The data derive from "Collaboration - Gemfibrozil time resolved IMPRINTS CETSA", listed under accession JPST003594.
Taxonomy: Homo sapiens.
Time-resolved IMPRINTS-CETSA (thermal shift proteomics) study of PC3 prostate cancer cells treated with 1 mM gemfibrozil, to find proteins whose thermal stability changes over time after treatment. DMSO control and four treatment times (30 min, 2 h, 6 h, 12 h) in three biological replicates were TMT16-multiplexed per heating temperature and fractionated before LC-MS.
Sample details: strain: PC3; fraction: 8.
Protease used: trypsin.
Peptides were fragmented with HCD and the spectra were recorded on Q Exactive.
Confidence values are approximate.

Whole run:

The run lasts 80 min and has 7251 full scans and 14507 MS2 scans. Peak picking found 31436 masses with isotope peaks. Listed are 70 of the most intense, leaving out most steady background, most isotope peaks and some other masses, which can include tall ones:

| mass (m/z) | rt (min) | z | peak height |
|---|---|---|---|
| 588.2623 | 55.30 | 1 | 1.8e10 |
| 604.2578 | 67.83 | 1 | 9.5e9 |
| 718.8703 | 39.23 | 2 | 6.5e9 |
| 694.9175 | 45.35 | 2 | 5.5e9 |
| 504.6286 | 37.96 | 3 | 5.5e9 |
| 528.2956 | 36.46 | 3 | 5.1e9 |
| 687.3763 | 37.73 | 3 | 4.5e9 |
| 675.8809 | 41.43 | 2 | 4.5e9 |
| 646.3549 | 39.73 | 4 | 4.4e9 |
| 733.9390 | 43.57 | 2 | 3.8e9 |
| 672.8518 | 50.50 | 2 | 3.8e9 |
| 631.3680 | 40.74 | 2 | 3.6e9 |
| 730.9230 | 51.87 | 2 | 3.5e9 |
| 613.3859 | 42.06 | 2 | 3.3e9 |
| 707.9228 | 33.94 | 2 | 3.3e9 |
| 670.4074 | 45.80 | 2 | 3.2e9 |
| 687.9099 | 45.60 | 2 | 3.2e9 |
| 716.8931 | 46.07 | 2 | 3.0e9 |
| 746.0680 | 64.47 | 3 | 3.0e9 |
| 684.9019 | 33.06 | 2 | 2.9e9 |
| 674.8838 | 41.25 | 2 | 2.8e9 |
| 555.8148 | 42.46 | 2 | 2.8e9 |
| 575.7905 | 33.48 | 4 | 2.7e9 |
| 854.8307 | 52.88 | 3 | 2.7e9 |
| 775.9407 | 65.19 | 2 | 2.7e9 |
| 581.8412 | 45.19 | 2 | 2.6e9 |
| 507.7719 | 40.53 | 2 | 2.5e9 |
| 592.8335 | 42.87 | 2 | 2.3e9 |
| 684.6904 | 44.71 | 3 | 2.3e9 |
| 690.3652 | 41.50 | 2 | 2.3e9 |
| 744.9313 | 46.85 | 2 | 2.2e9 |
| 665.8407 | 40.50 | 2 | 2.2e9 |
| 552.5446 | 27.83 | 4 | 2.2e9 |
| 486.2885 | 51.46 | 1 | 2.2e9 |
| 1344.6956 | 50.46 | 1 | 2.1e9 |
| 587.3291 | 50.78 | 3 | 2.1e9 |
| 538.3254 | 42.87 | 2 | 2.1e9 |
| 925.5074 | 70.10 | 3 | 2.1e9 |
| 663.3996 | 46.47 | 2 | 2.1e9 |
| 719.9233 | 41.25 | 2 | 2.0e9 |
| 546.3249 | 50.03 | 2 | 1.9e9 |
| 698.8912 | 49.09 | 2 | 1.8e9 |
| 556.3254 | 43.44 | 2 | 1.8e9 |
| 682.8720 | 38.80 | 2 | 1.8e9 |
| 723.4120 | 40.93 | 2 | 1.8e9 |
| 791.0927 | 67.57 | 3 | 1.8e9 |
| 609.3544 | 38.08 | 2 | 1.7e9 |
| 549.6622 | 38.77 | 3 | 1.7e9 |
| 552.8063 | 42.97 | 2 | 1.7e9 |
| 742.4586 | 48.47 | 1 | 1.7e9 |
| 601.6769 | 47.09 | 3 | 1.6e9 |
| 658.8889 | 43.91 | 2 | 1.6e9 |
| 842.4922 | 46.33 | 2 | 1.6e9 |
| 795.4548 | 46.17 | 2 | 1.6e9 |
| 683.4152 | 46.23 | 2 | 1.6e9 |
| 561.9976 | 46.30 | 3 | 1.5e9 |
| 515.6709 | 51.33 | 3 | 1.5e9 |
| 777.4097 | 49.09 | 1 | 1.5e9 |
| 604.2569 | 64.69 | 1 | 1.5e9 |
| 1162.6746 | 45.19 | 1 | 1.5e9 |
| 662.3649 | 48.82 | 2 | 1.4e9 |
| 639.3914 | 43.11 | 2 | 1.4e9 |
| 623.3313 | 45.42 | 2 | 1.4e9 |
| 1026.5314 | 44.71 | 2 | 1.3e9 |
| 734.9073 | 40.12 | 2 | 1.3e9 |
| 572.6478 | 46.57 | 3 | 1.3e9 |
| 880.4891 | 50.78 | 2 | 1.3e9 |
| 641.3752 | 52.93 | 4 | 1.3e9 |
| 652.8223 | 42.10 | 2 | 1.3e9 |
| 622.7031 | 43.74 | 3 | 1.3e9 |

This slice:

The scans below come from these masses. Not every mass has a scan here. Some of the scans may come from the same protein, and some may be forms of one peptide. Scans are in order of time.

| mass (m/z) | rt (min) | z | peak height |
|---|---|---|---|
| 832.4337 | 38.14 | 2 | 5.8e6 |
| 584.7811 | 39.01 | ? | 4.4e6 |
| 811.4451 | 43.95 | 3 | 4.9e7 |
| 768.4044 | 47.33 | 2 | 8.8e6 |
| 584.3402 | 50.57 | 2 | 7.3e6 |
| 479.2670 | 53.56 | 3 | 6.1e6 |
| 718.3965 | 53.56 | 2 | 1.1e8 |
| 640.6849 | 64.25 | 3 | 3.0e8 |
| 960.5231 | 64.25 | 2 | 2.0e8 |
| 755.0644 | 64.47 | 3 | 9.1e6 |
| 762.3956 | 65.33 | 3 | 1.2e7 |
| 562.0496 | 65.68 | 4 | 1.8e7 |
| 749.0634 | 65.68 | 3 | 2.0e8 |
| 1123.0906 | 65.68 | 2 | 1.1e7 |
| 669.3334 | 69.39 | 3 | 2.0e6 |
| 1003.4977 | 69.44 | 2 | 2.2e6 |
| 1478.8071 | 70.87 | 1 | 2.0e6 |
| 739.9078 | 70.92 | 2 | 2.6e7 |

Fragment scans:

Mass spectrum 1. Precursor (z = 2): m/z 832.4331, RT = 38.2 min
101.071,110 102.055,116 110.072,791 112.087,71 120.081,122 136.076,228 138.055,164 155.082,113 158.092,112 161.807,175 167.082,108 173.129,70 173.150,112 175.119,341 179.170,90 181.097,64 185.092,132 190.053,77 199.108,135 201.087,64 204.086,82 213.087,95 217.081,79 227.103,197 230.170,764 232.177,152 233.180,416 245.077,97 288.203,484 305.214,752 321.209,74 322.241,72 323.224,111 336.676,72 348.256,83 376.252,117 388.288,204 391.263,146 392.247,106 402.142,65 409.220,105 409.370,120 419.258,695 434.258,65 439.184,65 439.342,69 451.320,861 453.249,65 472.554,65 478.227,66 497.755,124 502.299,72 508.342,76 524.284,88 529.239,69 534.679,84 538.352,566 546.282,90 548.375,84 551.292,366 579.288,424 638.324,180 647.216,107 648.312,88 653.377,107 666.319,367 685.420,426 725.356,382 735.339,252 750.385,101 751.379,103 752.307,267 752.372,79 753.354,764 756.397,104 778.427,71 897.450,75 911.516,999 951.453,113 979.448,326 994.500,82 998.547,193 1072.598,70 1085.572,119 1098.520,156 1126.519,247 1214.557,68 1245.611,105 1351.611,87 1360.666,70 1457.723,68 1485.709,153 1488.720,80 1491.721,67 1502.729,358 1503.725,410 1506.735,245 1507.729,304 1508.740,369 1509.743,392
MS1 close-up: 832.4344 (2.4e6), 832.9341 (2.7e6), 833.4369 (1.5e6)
Proposed sequence: [TMTpro]-NC[Carbamidomethyl]SSPEFSK[TMTpro], confident, 99%
Source protein: Copine-1 (CPNE1, Q99829)
Peak annotations: 102.055 immonium E | 120.081 immonium F | 305.214 cleaved tag | 391.263 a1 | 419.258 b1 | 451.320 y1 | 538.352 y2 | 551.292 a2 | 579.288 b2 | 638.324 a3 | 648.312 b3-H2O | 666.319 b3 | 685.420 y3 | 725.356 a4 | 735.339 b4-H2O | 753.354 b4 | 911.516 y5 | 951.453 a6 | 979.448 b6 | 998.547 y6 | 1085.572 y7 | 1098.520 a7 | 1126.519 b7 | 1245.611 y8

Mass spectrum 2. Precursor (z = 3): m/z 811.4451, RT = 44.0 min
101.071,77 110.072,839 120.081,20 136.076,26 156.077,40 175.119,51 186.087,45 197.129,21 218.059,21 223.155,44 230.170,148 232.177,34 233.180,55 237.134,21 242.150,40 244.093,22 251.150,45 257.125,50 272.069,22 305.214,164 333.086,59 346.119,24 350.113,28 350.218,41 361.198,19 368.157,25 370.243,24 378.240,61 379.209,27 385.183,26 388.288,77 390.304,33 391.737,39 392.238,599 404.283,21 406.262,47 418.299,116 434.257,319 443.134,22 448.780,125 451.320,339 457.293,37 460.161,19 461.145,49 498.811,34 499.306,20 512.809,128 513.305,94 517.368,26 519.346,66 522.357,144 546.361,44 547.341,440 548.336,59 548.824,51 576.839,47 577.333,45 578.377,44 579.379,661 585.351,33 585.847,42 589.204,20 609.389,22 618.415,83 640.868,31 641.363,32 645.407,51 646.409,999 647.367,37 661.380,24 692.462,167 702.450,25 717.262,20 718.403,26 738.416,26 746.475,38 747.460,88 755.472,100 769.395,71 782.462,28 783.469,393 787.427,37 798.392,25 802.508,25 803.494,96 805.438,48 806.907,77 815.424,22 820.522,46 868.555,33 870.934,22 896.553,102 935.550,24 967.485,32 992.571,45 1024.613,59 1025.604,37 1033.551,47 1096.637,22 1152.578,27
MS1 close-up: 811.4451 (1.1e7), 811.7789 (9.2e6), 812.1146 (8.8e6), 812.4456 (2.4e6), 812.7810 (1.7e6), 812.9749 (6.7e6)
Proposed sequence: [TMTpro]-EIVHIQAGQC[Carbamidomethyl]GN[Deamidated]QIGAK[TMTpro], tentative, 50%; [TMTpro]-EIVHLQAGQC[Carbamidomethyl]GN[Deamidated]QIGAK[TMTpro], tentative, 50%
The I/L forms fit the peaks equally well.
Source protein: Tubulin beta chain (TUBB, P07437) (or a close relative)
Peak annotations, assuming the first: 101.071 immonium Q | 110.072 immonium H | 186.087 int. GQ | 218.059 int. C[Carbamidomethyl]G | 223.155 int. HI-CO | 237.134 int. VH | 242.150 int. IQ | 244.093 int. N[Deamidated]Q | 251.150 int. HI | 257.125 int. QAG | 305.214 cleaved tag | 333.086 int. C[Carbamidomethyl]GN[Deamidated] | 346.119 int. GQC[Carbamidomethyl] | 350.218 int. IVH | 379.209 int. HIQ | 385.183 int. QAGQ | 392.238 b4^2+ | 406.262 a1 | 434.257 b1 | 448.780 b5^2+ | 451.320 y1 | 461.145 int. QC[Carbamidomethyl]GN[Deamidated] | 512.809 b6^2+ | 519.346 a2 | 522.357 y2 | 547.341 b2 | 576.839 b8^2+ | 579.379 y3 | 618.415 a3 | 640.868 b9^2+ | 646.409 b3 | 692.462 y4 | 755.472 a4 | 783.469 b4 | 798.392 b12-NH3^2+ | 803.494 y5-NH3 | 805.438 prec-H2O^3+ | 806.907 b12^2+ | 820.522 y5 | 868.555 a5 | 870.934 b13^2+ | 896.553 b5 | 935.550 y6 | 992.571 y7 | 1024.613 b6

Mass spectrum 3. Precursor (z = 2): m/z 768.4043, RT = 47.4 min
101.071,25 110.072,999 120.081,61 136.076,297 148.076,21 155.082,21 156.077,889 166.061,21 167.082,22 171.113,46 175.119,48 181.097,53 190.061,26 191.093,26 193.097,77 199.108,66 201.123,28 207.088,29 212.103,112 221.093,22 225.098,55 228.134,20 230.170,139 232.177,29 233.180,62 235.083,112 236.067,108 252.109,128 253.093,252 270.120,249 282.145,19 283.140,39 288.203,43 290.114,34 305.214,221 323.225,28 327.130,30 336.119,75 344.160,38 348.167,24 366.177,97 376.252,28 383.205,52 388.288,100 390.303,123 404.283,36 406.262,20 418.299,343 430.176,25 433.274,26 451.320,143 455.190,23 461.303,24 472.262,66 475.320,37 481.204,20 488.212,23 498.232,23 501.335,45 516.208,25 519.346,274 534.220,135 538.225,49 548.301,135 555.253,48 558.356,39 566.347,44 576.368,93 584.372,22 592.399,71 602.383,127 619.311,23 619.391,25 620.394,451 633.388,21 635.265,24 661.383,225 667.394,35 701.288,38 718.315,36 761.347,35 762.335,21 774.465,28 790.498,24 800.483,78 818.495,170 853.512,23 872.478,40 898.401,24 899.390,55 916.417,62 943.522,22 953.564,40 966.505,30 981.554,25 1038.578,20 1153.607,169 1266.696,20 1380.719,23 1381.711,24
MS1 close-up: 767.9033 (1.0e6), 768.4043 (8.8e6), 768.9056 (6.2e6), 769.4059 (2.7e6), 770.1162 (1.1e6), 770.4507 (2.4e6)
Proposed sequence: [TMTpro]-LTTPTYGDLNH, confident, 99%
Source protein: Tubulin beta chain (TUBB, P07437) (or a close relative)
Peak annotations: 110.072 immonium H | 136.076 immonium Y | 156.077 y1 | 171.113 int. TP-CO | 181.097 int. TP-H2O | 193.097 int. YG-CO | 199.108 int. TP | 221.093 int. YG | 228.134 int. LN | 252.109 y2-H2O | 253.093 y2-NH3 | 270.120 y2 | 305.214 cleaved tag | 336.119 int. YGD | 366.177 y3-NH3 | 383.205 y3 | 390.303 a1 | 418.299 b1 | 481.204 y4-NH3 | 498.232 y4 | 501.335 b2-H2O | 519.346 b2 | 534.220 int. PTYGD | 538.225 y5-NH3 | 555.253 y5 | 592.399 a3 | 602.383 b3-H2O | 620.394 b3 | 701.288 y6-NH3 | 718.315 y6 | 790.498 a5 | 800.483 b5-H2O | 818.495 b5 | 898.401 y8-H2O | 899.390 y8-NH3 | 916.417 y8 | 953.564 a6 | 981.554 b6 | 1038.578 b7 | 1153.607 b8 | 1266.696 b9

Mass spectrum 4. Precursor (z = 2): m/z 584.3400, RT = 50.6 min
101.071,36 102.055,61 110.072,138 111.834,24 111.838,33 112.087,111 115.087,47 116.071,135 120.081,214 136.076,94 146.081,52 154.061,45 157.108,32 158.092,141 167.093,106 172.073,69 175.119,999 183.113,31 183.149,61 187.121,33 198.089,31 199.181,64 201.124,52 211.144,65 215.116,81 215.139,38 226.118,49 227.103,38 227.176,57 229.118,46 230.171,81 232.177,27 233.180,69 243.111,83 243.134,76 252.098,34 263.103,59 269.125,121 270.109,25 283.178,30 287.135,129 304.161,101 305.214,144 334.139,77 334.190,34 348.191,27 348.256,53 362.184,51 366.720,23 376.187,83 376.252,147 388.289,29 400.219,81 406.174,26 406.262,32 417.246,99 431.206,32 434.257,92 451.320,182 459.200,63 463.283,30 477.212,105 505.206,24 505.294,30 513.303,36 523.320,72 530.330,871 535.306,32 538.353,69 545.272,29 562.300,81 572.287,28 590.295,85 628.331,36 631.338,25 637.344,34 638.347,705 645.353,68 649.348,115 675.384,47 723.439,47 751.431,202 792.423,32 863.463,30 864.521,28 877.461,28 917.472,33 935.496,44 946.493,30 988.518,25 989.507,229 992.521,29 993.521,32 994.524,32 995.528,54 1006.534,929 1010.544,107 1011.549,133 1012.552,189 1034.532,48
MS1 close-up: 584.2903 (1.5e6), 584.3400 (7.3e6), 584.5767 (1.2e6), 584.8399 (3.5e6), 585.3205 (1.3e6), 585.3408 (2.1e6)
Proposed sequence: [TMTpro]-AFDIIER, confident, 99%
Source protein: Nuclear pore complex protein Nup93 (NUP93, Q8N1F7)
Peak annotations: 102.055 immonium E | 112.087 immonium R-NH3 | 120.081 immonium F | 157.108 y1-H2O | 158.092 y1-NH3 | 175.119 y1 | 199.181 int. II-CO | 201.124 int. DI-CO | 215.139 int. IE-CO | 227.176 int. II | 229.118 int. DI | 243.134 int. IE | 263.103 int. FD | 287.135 y2-NH3 | 304.161 y2 | 305.214 cleaved tag | 348.256 a1 | 376.187 int. FDI | 376.252 b1 | 400.219 y3-NH3 | 417.246 y3 | 513.303 y4-NH3 | 523.320 b2 | 530.330 y4 | 628.331 y5-NH3 | 638.347 b3 | 645.353 y5 | 723.439 a4 | 751.431 b4 | 792.423 y6 | 864.521 b5

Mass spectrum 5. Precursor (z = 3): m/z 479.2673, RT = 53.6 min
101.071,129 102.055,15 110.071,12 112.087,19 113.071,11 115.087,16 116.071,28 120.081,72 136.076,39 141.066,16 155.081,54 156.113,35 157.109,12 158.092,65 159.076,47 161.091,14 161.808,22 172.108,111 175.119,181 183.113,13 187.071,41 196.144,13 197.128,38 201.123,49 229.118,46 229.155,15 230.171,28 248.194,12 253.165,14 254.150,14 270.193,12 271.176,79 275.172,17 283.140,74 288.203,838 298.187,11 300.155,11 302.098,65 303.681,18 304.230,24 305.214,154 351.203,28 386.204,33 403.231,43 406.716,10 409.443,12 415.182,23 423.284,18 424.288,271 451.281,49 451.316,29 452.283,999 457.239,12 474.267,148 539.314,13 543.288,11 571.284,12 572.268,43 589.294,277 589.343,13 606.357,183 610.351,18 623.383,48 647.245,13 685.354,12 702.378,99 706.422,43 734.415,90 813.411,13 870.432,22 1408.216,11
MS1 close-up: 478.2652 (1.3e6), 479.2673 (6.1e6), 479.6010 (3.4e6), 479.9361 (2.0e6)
Proposed sequence: [TMTpro]-FPGQLN[Deamidated]ADLR, confident, 99%
Source protein: Tubulin beta chain (TUBB, P07437) (or a close relative)
Peak annotations: 101.071 immonium Q | 112.087 immonium R-NH3 | 120.081 immonium F | 155.081 int. PG | 157.109 y1-H2O | 158.092 y1-NH3 | 159.076 int. N[Deamidated]A-CO | 175.119 y1 | 187.071 int. N[Deamidated]A | 201.123 int. LN[Deamidated]-CO | 229.118 int. LN[Deamidated] | 270.193 y2-H2O | 271.176 y2-NH3 | 283.140 int. PGQ | 288.203 y2 | 300.155 int. LN[Deamidated]A | 302.098 int. N[Deamidated]AD | 305.214 cleaved tag | 386.204 y3-NH3 | 403.231 y3 | 406.716 y7-H2O^2+ | 415.182 int. LN[Deamidated]AD | 424.288 a1 | 452.283 b1 | 457.239 y4-NH3 | 474.267 y4 | 571.284 y5-H2O | 572.268 y5-NH3 | 589.294 y5 | 606.357 b3 | 685.354 y6-NH3 | 702.378 y6 | 706.422 a4 | 734.415 b4 | 813.411 y7-NH3 | 870.432 y8-NH3

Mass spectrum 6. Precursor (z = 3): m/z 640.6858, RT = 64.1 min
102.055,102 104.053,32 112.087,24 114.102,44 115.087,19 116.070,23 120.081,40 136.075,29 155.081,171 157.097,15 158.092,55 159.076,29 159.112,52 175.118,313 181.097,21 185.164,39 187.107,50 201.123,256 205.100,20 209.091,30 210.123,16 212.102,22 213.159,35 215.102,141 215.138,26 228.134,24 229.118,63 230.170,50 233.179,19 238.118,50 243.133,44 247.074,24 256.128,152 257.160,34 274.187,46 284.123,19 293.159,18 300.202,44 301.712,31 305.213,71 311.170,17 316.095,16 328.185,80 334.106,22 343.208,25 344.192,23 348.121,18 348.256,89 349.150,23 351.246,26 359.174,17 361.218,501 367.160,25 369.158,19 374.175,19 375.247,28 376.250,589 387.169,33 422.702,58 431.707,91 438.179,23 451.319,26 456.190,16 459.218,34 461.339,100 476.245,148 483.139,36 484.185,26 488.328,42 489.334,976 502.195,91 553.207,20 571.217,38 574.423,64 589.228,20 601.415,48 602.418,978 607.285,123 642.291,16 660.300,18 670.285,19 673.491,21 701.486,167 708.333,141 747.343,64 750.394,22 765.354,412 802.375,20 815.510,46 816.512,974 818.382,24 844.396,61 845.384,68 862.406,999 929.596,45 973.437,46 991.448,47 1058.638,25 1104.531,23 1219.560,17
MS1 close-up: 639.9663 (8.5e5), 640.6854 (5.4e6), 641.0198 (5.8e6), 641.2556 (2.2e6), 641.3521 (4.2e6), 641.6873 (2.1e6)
Proposed sequence: [TMTpro]-AILVDLEPGTMDSVR, confident, 99%
Source protein: Tubulin beta chain (TUBB, P07437) (or a close relative)
Peak annotations: 102.055 immonium E | 104.053 immonium M | 112.087 immonium R-NH3 | 155.081 int. PG | 158.092 y1-NH3 | 159.076 int. GT | 159.112 int. SV-CO | 175.118 y1 | 185.164 int. LV-CO | 187.107 int. SV | 201.123 int. DL-CO | 213.159 int. LV | 215.102 int. VD | 215.138 int. LE-CO | 229.118 int. DL | 238.118 int. PGT-H2O | 243.133 int. LE | 247.074 int. MD | 256.128 int. PGT | 257.160 y2-NH3 | 274.187 y2 | 284.123 int. EPG | 305.213 cleaved tag | 316.095 int. MDS-H2O | 328.185 int. LVD | 334.106 int. MDS | 343.208 y3-H2O | 344.192 y3-NH3 | 348.121 int. TMD | 348.256 a1 | 361.218 y3 | 374.175 y7-H2O^2+ | 376.250 b1 | 387.169 int. PGTM | 422.702 y8-H2O^2+ | 431.707 y8^2+ | 459.218 y4-NH3 | 461.339 a2 | 476.245 y4 | 489.334 b2 | 502.195 int. PGTMD | 574.423 a3 | 589.228 int. PGTMDS | 602.418 b3 | 607.285 y5 | 673.491 a4 | 701.486 b4 | 708.333 y6 | 747.343 y7-H2O | 765.354 y7 | 816.512 b5 | 844.396 y8-H2O | 845.384 y8-NH3 | 862.406 y8 | 929.596 b6 | 973.437 y9-H2O | 991.448 y9 | 1058.638 b7 | 1104.531 y10 | 1219.560 y11

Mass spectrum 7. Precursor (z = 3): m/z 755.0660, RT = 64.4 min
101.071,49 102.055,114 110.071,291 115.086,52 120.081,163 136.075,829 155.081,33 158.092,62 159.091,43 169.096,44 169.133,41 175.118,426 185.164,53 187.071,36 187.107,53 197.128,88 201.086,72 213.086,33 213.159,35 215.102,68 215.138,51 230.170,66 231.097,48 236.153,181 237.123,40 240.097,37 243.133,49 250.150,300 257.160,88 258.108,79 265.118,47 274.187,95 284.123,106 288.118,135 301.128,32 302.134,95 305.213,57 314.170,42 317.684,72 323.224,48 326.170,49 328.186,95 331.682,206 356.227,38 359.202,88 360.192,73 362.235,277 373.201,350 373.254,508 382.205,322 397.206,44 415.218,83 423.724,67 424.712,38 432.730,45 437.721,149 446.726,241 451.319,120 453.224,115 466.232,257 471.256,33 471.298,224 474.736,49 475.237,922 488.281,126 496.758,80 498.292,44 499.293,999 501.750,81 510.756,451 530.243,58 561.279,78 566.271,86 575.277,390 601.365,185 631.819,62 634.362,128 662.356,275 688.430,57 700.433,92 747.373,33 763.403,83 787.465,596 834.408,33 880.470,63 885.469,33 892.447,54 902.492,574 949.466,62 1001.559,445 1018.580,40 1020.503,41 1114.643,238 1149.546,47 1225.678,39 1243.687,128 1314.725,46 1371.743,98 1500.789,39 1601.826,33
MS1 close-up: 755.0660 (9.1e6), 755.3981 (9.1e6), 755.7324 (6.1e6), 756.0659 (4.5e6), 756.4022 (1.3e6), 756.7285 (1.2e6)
Proposed sequence: [TMTpro]-GHYTEGAELVDSVLDVVR, confident, 99%
Source protein: Tubulin beta chain (TUBB, P07437) (or a close relative)
Peak annotations: 102.055 immonium E | 110.071 immonium H | 136.075 immonium Y | 158.092 y1-NH3 | 169.096 int. SV-H2O | 175.118 y1 | 185.164 int. LV-CO | 187.071 int. EG | 187.107 int. SV | 201.086 int. AE | 213.086 int. TE-H2O | 213.159 int. LV | 215.102 int. VD | 215.138 int. EL-CO | 231.097 int. TE | 237.123 int. YT-CO | 240.097 int. EGA-H2O | 243.133 int. EL | 250.150 b2^2+ | 257.160 y2-NH3 | 258.108 int. EGA | 265.118 int. YT | 274.187 y2 | 284.123 int. VDS-H2O | 288.118 int. TEG | 301.128 int. HY | 302.134 int. VDS | 305.213 cleaved tag | 314.170 int. AEL | 328.186 int. LVD | 331.682 b3^2+ | 356.227 y3-NH3 | 362.235 b1 | 373.201 b4-H2O^2+ | 373.254 y3 | 382.205 b4^2+ | 415.218 int. LVDS | 437.721 b5-H2O^2+ | 446.726 b5^2+ | 466.232 b6-H2O^2+ | 471.256 y4-NH3 | 471.298 a2 | 475.237 b6^2+ | 488.281 y4 | 499.293 b2 | 501.750 b7-H2O^2+ | 510.756 b7^2+ | 566.271 b8-H2O^2+ | 575.277 b8^2+ | 601.365 y5 | 631.819 b9^2+ | 634.362 a3 | 662.356 b3 | 700.433 y6 | 763.403 b4 | 787.465 y7 | 885.469 y8-NH3 | 892.447 b5 | 902.492 y8 | 949.466 b6 | 1001.559 y9 | 1020.503 b7 | 1114.643 y10 | 1149.546 b8 | 1225.678 y11-H2O | 1243.687 y11 | 1314.725 y12 | 1371.743 y13 | 1500.789 y14 | 1601.826 y15

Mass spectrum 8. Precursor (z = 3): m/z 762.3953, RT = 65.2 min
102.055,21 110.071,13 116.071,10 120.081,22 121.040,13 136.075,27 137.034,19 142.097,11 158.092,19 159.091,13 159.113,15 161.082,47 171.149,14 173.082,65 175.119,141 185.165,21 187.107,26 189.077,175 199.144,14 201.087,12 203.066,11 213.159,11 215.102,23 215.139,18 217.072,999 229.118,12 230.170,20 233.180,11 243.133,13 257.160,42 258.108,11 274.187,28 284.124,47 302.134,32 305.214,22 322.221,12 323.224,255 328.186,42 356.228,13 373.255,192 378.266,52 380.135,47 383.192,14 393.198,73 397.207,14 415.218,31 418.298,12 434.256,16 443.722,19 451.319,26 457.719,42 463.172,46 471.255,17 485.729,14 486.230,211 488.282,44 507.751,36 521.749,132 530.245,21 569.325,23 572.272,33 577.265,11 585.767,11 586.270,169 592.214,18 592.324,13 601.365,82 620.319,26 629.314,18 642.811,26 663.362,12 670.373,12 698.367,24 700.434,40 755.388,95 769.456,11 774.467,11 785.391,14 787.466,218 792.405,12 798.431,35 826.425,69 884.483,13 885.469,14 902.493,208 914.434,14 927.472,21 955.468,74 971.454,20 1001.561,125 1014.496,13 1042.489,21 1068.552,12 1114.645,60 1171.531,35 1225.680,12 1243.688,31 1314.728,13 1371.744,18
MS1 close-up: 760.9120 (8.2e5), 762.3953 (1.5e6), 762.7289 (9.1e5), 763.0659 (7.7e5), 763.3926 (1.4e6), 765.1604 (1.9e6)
Proposed sequence: unassigned

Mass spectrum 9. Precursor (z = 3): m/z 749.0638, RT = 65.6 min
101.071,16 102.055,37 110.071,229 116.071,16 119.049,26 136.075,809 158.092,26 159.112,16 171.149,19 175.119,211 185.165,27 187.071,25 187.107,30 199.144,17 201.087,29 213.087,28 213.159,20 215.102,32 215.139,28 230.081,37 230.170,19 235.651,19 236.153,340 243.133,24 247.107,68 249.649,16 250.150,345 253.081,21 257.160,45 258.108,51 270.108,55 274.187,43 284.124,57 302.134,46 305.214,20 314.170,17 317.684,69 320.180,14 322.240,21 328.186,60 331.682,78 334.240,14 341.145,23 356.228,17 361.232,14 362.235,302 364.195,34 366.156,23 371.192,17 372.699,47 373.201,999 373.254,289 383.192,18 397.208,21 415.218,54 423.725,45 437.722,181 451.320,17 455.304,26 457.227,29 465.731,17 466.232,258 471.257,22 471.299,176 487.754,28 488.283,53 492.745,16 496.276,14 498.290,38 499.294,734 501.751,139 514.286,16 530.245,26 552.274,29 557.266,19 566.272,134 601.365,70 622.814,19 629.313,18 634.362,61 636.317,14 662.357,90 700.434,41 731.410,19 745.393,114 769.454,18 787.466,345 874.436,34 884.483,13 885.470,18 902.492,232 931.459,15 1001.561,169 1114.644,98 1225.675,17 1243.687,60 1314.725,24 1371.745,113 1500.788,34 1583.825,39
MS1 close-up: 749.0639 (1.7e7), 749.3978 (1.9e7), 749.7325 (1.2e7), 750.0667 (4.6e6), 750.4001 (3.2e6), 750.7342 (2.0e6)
Relative to scan 7, the neutral mass is about 18.01 Da lighter. The peaks in common include that scan's y7, y8, y9, y10, y11, y12, y13 and y14. Moved by the same mass, divided by the ion's charge: scan 7's b4 to 745.393, b4^2+ to 373.201, b5 to 874.436, b5^2+ to 437.722, b6 to 931.459.
Proposed sequence: [TMTpro]-GHYT[Dehydrated]EGAELVDSVLDVVR, fairly confident, 90%
Source protein: Tubulin beta chain (TUBB, P07437) (or a close relative)
Peak annotations: 102.055 immonium E | 110.071 immonium H | 136.075 immonium Y | 158.092 y1-NH3 | 159.112 int. SV-CO | 171.149 int. VV-CO | 175.119 y1 | 185.165 int. LV-CO | 187.071 int. EG | 187.107 int. SV | 199.144 int. VV | 201.087 int. AE | 213.087 int. T[Dehydrated]E | 213.159 int. LV | 215.102 int. VD | 215.139 int. EL-CO | 243.133 int. EL | 247.107 int. YT[Dehydrated] | 250.150 b2^2+ | 257.160 y2-NH3 | 258.108 int. EGA | 270.108 int. T[Dehydrated]EG | 274.187 y2 | 284.124 int. VDS-H2O | 302.134 int. VDS | 305.214 cleaved tag | 314.170 int. AEL | 328.186 int. LVD | 331.682 b3^2+ | 334.240 a1 | 341.145 int. T[Dehydrated]EGA | 356.228 y3-NH3 | 362.235 b1 | 364.195 b4-H2O^2+ | 371.192 int. GAEL | 373.201 b4^2+ | 373.254 y3 | 415.218 int. LVDS | 437.722 b5^2+ | 457.227 b6-H2O^2+ | 466.232 b6^2+ | 471.257 y4-NH3 | 471.299 a2 | 488.283 y4 | 492.745 b7-H2O^2+ | 499.294 b2 | 501.751 b7^2+ | 557.266 b8-H2O^2+ | 566.272 b8^2+ | 601.365 y5 | 622.814 b9^2+ | 634.362 a3 | 662.357 b3 | 700.434 y6 | 745.393 b4 | 769.454 y7-H2O | 787.466 y7 | 874.436 b5 | 884.483 y8-H2O | 885.470 y8-NH3 | 902.492 y8 | 931.459 b6 | 1001.561 y9 | 1114.644 y10 | 1225.675 y11-H2O | 1243.687 y11 | 1314.725 y12 | 1371.745 y13 | 1500.788 y14 | 1583.825 y15

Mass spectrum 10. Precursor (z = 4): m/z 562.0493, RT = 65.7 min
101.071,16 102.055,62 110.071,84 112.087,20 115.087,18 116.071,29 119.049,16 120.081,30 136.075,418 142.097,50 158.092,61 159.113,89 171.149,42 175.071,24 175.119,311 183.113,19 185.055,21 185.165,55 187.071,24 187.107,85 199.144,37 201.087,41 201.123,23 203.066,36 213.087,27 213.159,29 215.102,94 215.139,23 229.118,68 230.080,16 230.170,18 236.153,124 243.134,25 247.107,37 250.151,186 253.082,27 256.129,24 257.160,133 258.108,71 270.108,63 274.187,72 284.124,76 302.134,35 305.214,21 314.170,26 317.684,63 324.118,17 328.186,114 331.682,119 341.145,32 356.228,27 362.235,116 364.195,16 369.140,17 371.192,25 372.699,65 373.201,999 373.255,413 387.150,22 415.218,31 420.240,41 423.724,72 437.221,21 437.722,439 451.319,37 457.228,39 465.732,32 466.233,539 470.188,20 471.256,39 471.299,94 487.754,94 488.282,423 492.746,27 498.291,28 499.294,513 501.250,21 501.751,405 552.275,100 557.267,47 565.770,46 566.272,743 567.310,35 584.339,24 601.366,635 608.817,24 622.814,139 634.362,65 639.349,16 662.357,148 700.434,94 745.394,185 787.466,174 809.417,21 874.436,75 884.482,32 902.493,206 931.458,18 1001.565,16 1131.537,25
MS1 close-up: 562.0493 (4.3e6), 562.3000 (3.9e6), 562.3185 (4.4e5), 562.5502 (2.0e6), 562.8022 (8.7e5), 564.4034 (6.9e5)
The same neutral mass as scan 9, in a different charge state and at about the same time. Recurring here: scan 9's y2, y3, y4, y5, y6, y7, y8 and y9.
Proposed sequence: [TMTpro]-GHYT[Dehydrated]EGAELVDSVLDVVR, fairly confident, 90%
Source protein: Tubulin beta chain (TUBB, P07437) (or a close relative)
Peak annotations: 102.055 immonium E | 110.071 immonium H | 112.087 immonium R-NH3 | 136.075 immonium Y | 158.092 y1-NH3 | 159.113 int. SV-CO | 171.149 int. VV-CO | 175.071 int. DS-CO | 175.119 y1 | 185.055 int. DS-H2O | 185.165 int. LV-CO | 187.071 int. EG | 187.107 int. SV | 199.144 int. VV | 201.087 int. AE | 201.123 int. LD-CO | 203.066 int. DS | 213.087 int. T[Dehydrated]E | 213.159 int. LV | 215.102 int. VD | 215.139 int. EL-CO | 229.118 int. LD | 243.134 int. EL | 247.107 int. YT[Dehydrated] | 250.151 b2^2+ | 257.160 y2-NH3 | 258.108 int. EGA | 270.108 int. T[Dehydrated]EG | 274.187 y2 | 284.124 int. VDS-H2O | 302.134 int. VDS | 305.214 cleaved tag | 314.170 int. AEL | 328.186 int. LVD | 331.682 b3^2+ | 341.145 int. T[Dehydrated]EGA | 356.228 y3-NH3 | 362.235 b1 | 364.195 b4-H2O^2+ | 371.192 int. GAEL | 373.201 b4^2+ | 373.255 y3 | 387.150 int. EGAE | 415.218 int. LVDS | 437.722 b5^2+ | 457.228 b6-H2O^2+ | 466.233 b6^2+ | 471.256 y4-NH3 | 471.299 a2 | 488.282 y4 | 492.746 b7-H2O^2+ | 499.294 b2 | 501.751 b7^2+ | 557.267 b8-H2O^2+ | 566.272 b8^2+ | 584.339 y5-NH3 | 601.366 y5 | 622.814 b9^2+ | 634.362 a3 | 662.357 b3 | 700.434 y6 | 745.394 b4 | 787.466 y7 | 874.436 b5 | 884.482 y8-H2O | 902.493 y8 | 931.458 b6 | 1001.565 y9 | 1131.537 b8

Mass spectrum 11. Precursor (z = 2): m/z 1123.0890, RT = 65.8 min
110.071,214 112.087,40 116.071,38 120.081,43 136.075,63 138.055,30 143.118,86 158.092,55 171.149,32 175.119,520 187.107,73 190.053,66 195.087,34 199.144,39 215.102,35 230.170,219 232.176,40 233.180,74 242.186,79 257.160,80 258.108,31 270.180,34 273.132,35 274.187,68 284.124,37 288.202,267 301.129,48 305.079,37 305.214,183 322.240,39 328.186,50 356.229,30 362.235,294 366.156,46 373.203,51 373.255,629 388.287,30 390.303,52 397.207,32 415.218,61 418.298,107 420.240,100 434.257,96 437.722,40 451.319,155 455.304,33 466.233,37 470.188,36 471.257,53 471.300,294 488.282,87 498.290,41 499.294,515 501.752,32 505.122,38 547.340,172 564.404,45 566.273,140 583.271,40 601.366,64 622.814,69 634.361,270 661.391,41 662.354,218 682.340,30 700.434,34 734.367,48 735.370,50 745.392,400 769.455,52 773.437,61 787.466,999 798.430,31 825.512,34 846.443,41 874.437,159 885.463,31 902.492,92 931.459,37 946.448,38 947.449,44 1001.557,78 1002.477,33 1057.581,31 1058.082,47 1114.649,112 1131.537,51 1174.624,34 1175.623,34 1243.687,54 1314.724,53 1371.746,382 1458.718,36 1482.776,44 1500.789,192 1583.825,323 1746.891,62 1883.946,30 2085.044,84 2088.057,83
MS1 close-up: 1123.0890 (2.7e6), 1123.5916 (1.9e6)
The same neutral mass as scan 10, at another charge and at about the same time. Recurring here: that scan's y2, y3, y4, y5, y6, y7, y8 and y9.
Proposed sequence: [TMTpro]-GHYT[Dehydrated]EGAELVDSVLDVVR, fairly confident, 90%
Source protein: Tubulin beta chain (TUBB, P07437) (or a close relative)
Peak annotations: 110.071 immonium H | 112.087 immonium R-NH3 | 136.075 immonium Y | 158.092 y1-NH3 | 171.149 int. VV-CO | 175.119 y1 | 187.107 int. SV | 199.144 int. VV | 215.102 int. VD | 257.160 y2-NH3 | 258.108 int. EGA | 273.132 int. HY-CO | 274.187 y2 | 301.129 int. HY | 305.214 cleaved tag | 328.186 int. LVD | 356.229 y3-NH3 | 362.235 b1 | 373.255 y3 | 415.218 int. LVDS | 471.257 y4-NH3 | 471.300 a2 | 488.282 y4 | 499.294 b2 | 601.366 y5 | 622.814 b9^2+ | 634.361 a3 | 662.354 b3 | 700.434 y6 | 745.392 b4 | 769.455 y7-H2O | 787.466 y7 | 846.443 a5 | 874.437 b5 | 885.463 y8-NH3 | 902.492 y8 | 931.459 b6 | 1001.557 y9 | 1114.649 y10 | 1131.537 b8 | 1243.687 y11 | 1314.724 y12 | 1371.746 y13 | 1458.718 b11 | 1482.776 y14-H2O | 1500.789 y14 | 1583.825 y15 | 1746.891 y16 | 1883.946 y17

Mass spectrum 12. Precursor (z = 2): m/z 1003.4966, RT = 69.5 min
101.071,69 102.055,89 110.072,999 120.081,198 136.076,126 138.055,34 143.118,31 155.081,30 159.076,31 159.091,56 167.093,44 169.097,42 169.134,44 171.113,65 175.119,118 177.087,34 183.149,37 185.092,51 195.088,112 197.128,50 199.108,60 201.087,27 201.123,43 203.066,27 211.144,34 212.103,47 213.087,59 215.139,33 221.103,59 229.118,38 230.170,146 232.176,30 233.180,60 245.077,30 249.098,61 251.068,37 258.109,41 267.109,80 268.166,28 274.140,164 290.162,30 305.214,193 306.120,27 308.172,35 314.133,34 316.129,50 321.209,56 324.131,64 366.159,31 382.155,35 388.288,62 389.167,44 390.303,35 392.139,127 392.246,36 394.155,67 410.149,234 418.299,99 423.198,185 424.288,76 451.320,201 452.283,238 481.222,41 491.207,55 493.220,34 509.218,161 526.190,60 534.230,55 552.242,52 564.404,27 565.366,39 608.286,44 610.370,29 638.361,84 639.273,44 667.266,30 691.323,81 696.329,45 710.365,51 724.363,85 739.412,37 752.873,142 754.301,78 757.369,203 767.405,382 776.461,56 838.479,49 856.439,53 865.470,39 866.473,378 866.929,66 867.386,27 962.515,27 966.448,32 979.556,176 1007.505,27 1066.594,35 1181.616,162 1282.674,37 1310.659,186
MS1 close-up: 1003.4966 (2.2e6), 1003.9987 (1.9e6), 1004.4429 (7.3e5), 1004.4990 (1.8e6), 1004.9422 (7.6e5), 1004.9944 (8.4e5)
Proposed sequence: [TMTpro]-FWEVISDEHGIDPTG, confident, 99%
Source protein: Tubulin beta chain (TUBB, P07437) (or a close relative)
Peak annotations: 102.055 immonium E | 110.072 immonium H | 120.081 immonium F | 143.118 int. GI-CO | 159.076 y2-H2O | 159.091 immonium W | 167.093 int. HG-CO | 171.113 int. GI | 177.087 y2 | 185.092 int. DP-CO | 195.088 int. HG | 199.108 int. PT | 201.123 int. IS | 203.066 int. SD | 213.087 int. DP | 229.118 int. EV | 245.077 int. DE | 249.098 int. EH-H2O | 267.109 int. EH | 274.140 y3 | 305.214 cleaved tag | 306.120 int. EHG-H2O | 308.172 int. HGI | 314.133 int. DPT | 316.129 int. WE | 324.131 int. EHG | 389.167 y4 | 423.198 int. HGID | 424.288 a1 | 452.283 b1 | 610.370 a2 | 638.361 b2 | 696.329 y7 | 724.363 b9^2+ | 739.412 a3 | 752.873 b10^2+ | 767.405 b3 | 838.479 a4 | 866.473 b4 | 866.929 b12^2+ | 979.556 b5 | 1066.594 b6 | 1181.616 b7 | 1310.659 b8

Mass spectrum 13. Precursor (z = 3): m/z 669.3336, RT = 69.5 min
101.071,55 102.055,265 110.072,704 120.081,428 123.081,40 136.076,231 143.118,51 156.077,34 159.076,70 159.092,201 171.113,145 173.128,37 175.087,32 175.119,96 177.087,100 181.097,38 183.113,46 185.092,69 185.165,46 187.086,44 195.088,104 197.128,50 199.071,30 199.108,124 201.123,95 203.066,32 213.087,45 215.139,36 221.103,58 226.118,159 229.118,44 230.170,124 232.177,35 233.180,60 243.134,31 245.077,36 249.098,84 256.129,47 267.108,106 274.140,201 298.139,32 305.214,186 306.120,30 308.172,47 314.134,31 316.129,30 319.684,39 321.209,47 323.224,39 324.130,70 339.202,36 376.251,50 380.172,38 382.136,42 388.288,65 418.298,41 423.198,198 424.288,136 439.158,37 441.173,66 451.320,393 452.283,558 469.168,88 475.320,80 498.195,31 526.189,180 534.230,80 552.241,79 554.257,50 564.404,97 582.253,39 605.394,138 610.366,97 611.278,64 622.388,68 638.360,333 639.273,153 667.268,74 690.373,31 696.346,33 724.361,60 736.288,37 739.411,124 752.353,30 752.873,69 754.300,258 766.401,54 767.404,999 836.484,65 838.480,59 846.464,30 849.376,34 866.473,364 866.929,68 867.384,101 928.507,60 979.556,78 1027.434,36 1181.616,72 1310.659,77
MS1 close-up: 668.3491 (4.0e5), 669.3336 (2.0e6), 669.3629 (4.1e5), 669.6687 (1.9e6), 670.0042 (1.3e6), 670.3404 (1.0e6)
Same neutral mass as scan 12, at another charge and at about the same time. Shared peaks include that scan's b5, b7, b8, b9^2+, b10^2+, b12^2+, y2 and y3.
Proposed sequence: [TMTpro]-FWEVISDEHGIDPTG, confident, 99%
Source protein: Tubulin beta chain (TUBB, P07437) (or a close relative)
Peak annotations: 102.055 immonium E | 110.072 immonium H | 120.081 immonium F | 143.118 int. GI-CO | 159.076 y2-H2O | 159.092 immonium W | 171.113 int. GI | 173.128 int. IS-CO | 177.087 y2 | 181.097 int. PT-H2O | 183.113 int. IS-H2O | 185.092 int. DP-CO | 195.088 int. HG | 199.108 int. PT | 201.123 int. IS | 203.066 int. SD | 213.087 int. DP | 229.118 int. EV | 245.077 int. DE | 249.098 int. EH-H2O | 256.129 y3-H2O | 267.108 int. EH | 274.140 y3 | 305.214 cleaved tag | 306.120 int. EHG-H2O | 308.172 int. HGI | 314.134 int. DPT | 316.129 int. WE | 324.130 int. EHG | 382.136 int. DEH | 423.198 int. HGID | 424.288 a1 | 439.158 int. DEHG | 452.283 b1 | 469.168 int. SDEH | 610.366 a2 | 638.360 b2 | 724.361 b9^2+ | 739.411 a3 | 752.873 b10^2+ | 767.404 b3 | 838.480 a4 | 866.473 b4 | 866.929 b12^2+ | 979.556 b5 | 1027.434 y10 | 1181.616 b7 | 1310.659 b8

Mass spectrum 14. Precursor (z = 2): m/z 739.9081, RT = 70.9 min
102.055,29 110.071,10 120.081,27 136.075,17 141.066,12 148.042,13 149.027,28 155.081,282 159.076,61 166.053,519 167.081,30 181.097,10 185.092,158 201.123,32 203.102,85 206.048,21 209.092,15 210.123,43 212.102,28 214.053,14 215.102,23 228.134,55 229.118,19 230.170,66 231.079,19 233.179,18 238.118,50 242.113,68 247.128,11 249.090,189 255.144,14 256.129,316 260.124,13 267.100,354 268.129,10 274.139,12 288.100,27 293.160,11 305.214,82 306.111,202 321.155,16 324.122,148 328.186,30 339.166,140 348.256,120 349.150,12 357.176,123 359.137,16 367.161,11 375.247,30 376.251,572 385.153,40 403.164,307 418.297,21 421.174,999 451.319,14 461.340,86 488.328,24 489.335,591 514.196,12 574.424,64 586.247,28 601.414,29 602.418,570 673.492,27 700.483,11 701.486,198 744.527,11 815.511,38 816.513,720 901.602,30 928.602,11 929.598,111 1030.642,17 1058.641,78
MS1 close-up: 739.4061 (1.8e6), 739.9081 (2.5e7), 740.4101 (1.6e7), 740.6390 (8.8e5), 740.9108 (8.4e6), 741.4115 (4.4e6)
Against scan 6, the neutral mass is about 441.23 Da lighter. Recurring here: that scan's b1, b2, b3, b4, b5, b6 and b7. Shifted by that mass: that scan's y5 to 166.053 (y1 here), y6 to 267.100 (y2 here), y7 to 324.122 (y3 here), y8 to 421.174 (y4 here).
Proposed sequence: [TMTpro]-AILVDLEPGTM[Oxidation], confident, 99%
Source protein: Tubulin beta chain (TUBB, P07437) (or a close relative)
Peak annotations: 102.055 immonium E | 141.066 int. GT-H2O | 148.042 y1-H2O | 155.081 int. PG | 159.076 int. GT | 166.053 y1 | 201.123 int. DL-CO | 203.102 y2-CH4SO | 215.102 int. VD | 229.118 int. DL | 238.118 int. PGT-H2O | 249.090 y2-H2O | 256.129 int. PGT | 260.124 y3-CH4SO | 267.100 y2 | 305.214 cleaved tag | 306.111 y3-H2O | 324.122 y3 | 328.186 int. LVD | 348.256 a1 | 357.176 y4-CH4SO | 376.251 b1 | 403.164 y4-H2O | 421.174 y4 | 461.340 a2 | 489.335 b2 | 574.424 a3 | 602.418 b3 | 673.492 a4 | 701.486 b4 | 816.513 b5 | 901.602 a6 | 929.598 b6 | 1030.642 a7 | 1058.641 b7

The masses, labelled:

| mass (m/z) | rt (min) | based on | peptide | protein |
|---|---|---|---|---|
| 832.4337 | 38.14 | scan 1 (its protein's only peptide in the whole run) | [TMTpro]-NC[Carbamidomethyl]SSPEFSK[TMTpro] | CPNE1 (rests on one peptide) |
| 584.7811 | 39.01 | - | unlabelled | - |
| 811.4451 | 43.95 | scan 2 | [TMTpro]-EIVHIQAGQC[Carbamidomethyl]GN[Deamidated]QIGAK[TMTpro] (I or L uncertain) | TUBB (or a close relative) |
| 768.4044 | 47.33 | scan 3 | [TMTpro]-LTTPTYGDLNH | TUBB (or a close relative) |
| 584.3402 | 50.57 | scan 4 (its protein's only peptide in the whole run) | [TMTpro]-AFDIIER | NUP93 (rests on one peptide) |
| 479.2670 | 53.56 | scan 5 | [TMTpro]-FPGQLN[Deamidated]ADLR | TUBB (or a close relative) |
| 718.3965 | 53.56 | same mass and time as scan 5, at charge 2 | [TMTpro]-FPGQLN[Deamidated]ADLR | TUBB (or a close relative) |
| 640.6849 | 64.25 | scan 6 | [TMTpro]-AILVDLEPGTMDSVR | TUBB (or a close relative) |
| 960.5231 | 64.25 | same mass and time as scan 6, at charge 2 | [TMTpro]-AILVDLEPGTMDSVR | TUBB (or a close relative) |
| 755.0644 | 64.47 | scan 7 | [TMTpro]-GHYTEGAELVDSVLDVVR | TUBB (or a close relative) |
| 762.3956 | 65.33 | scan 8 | unlabelled | - |
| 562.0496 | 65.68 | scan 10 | [TMTpro]-GHYT[Dehydrated]EGAELVDSVLDVVR | TUBB (or a close relative) |
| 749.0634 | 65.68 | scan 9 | [TMTpro]-GHYT[Dehydrated]EGAELVDSVLDVVR | TUBB (or a close relative) |
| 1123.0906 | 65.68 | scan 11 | [TMTpro]-GHYT[Dehydrated]EGAELVDSVLDVVR | TUBB (or a close relative) |
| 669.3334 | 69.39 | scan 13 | [TMTpro]-FWEVISDEHGIDPTG | TUBB (or a close relative) |
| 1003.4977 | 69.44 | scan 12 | [TMTpro]-FWEVISDEHGIDPTG | TUBB (or a close relative) |
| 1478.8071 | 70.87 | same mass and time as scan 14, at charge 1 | [TMTpro]-AILVDLEPGTM[Oxidation] | TUBB (or a close relative) |
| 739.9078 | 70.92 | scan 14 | [TMTpro]-AILVDLEPGTM[Oxidation] | TUBB (or a close relative) |

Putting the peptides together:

- Scans 2, 3, 5, 6, 7, 9, 10, 11, 12, 13 and 14: 7 peptides of Tubulin beta chain (TUBB, P07437). These scans cover residues 3-34, 63-77, 104-121, 217-227 and 242-251 of its 444 residues. Each could also come from a close relative.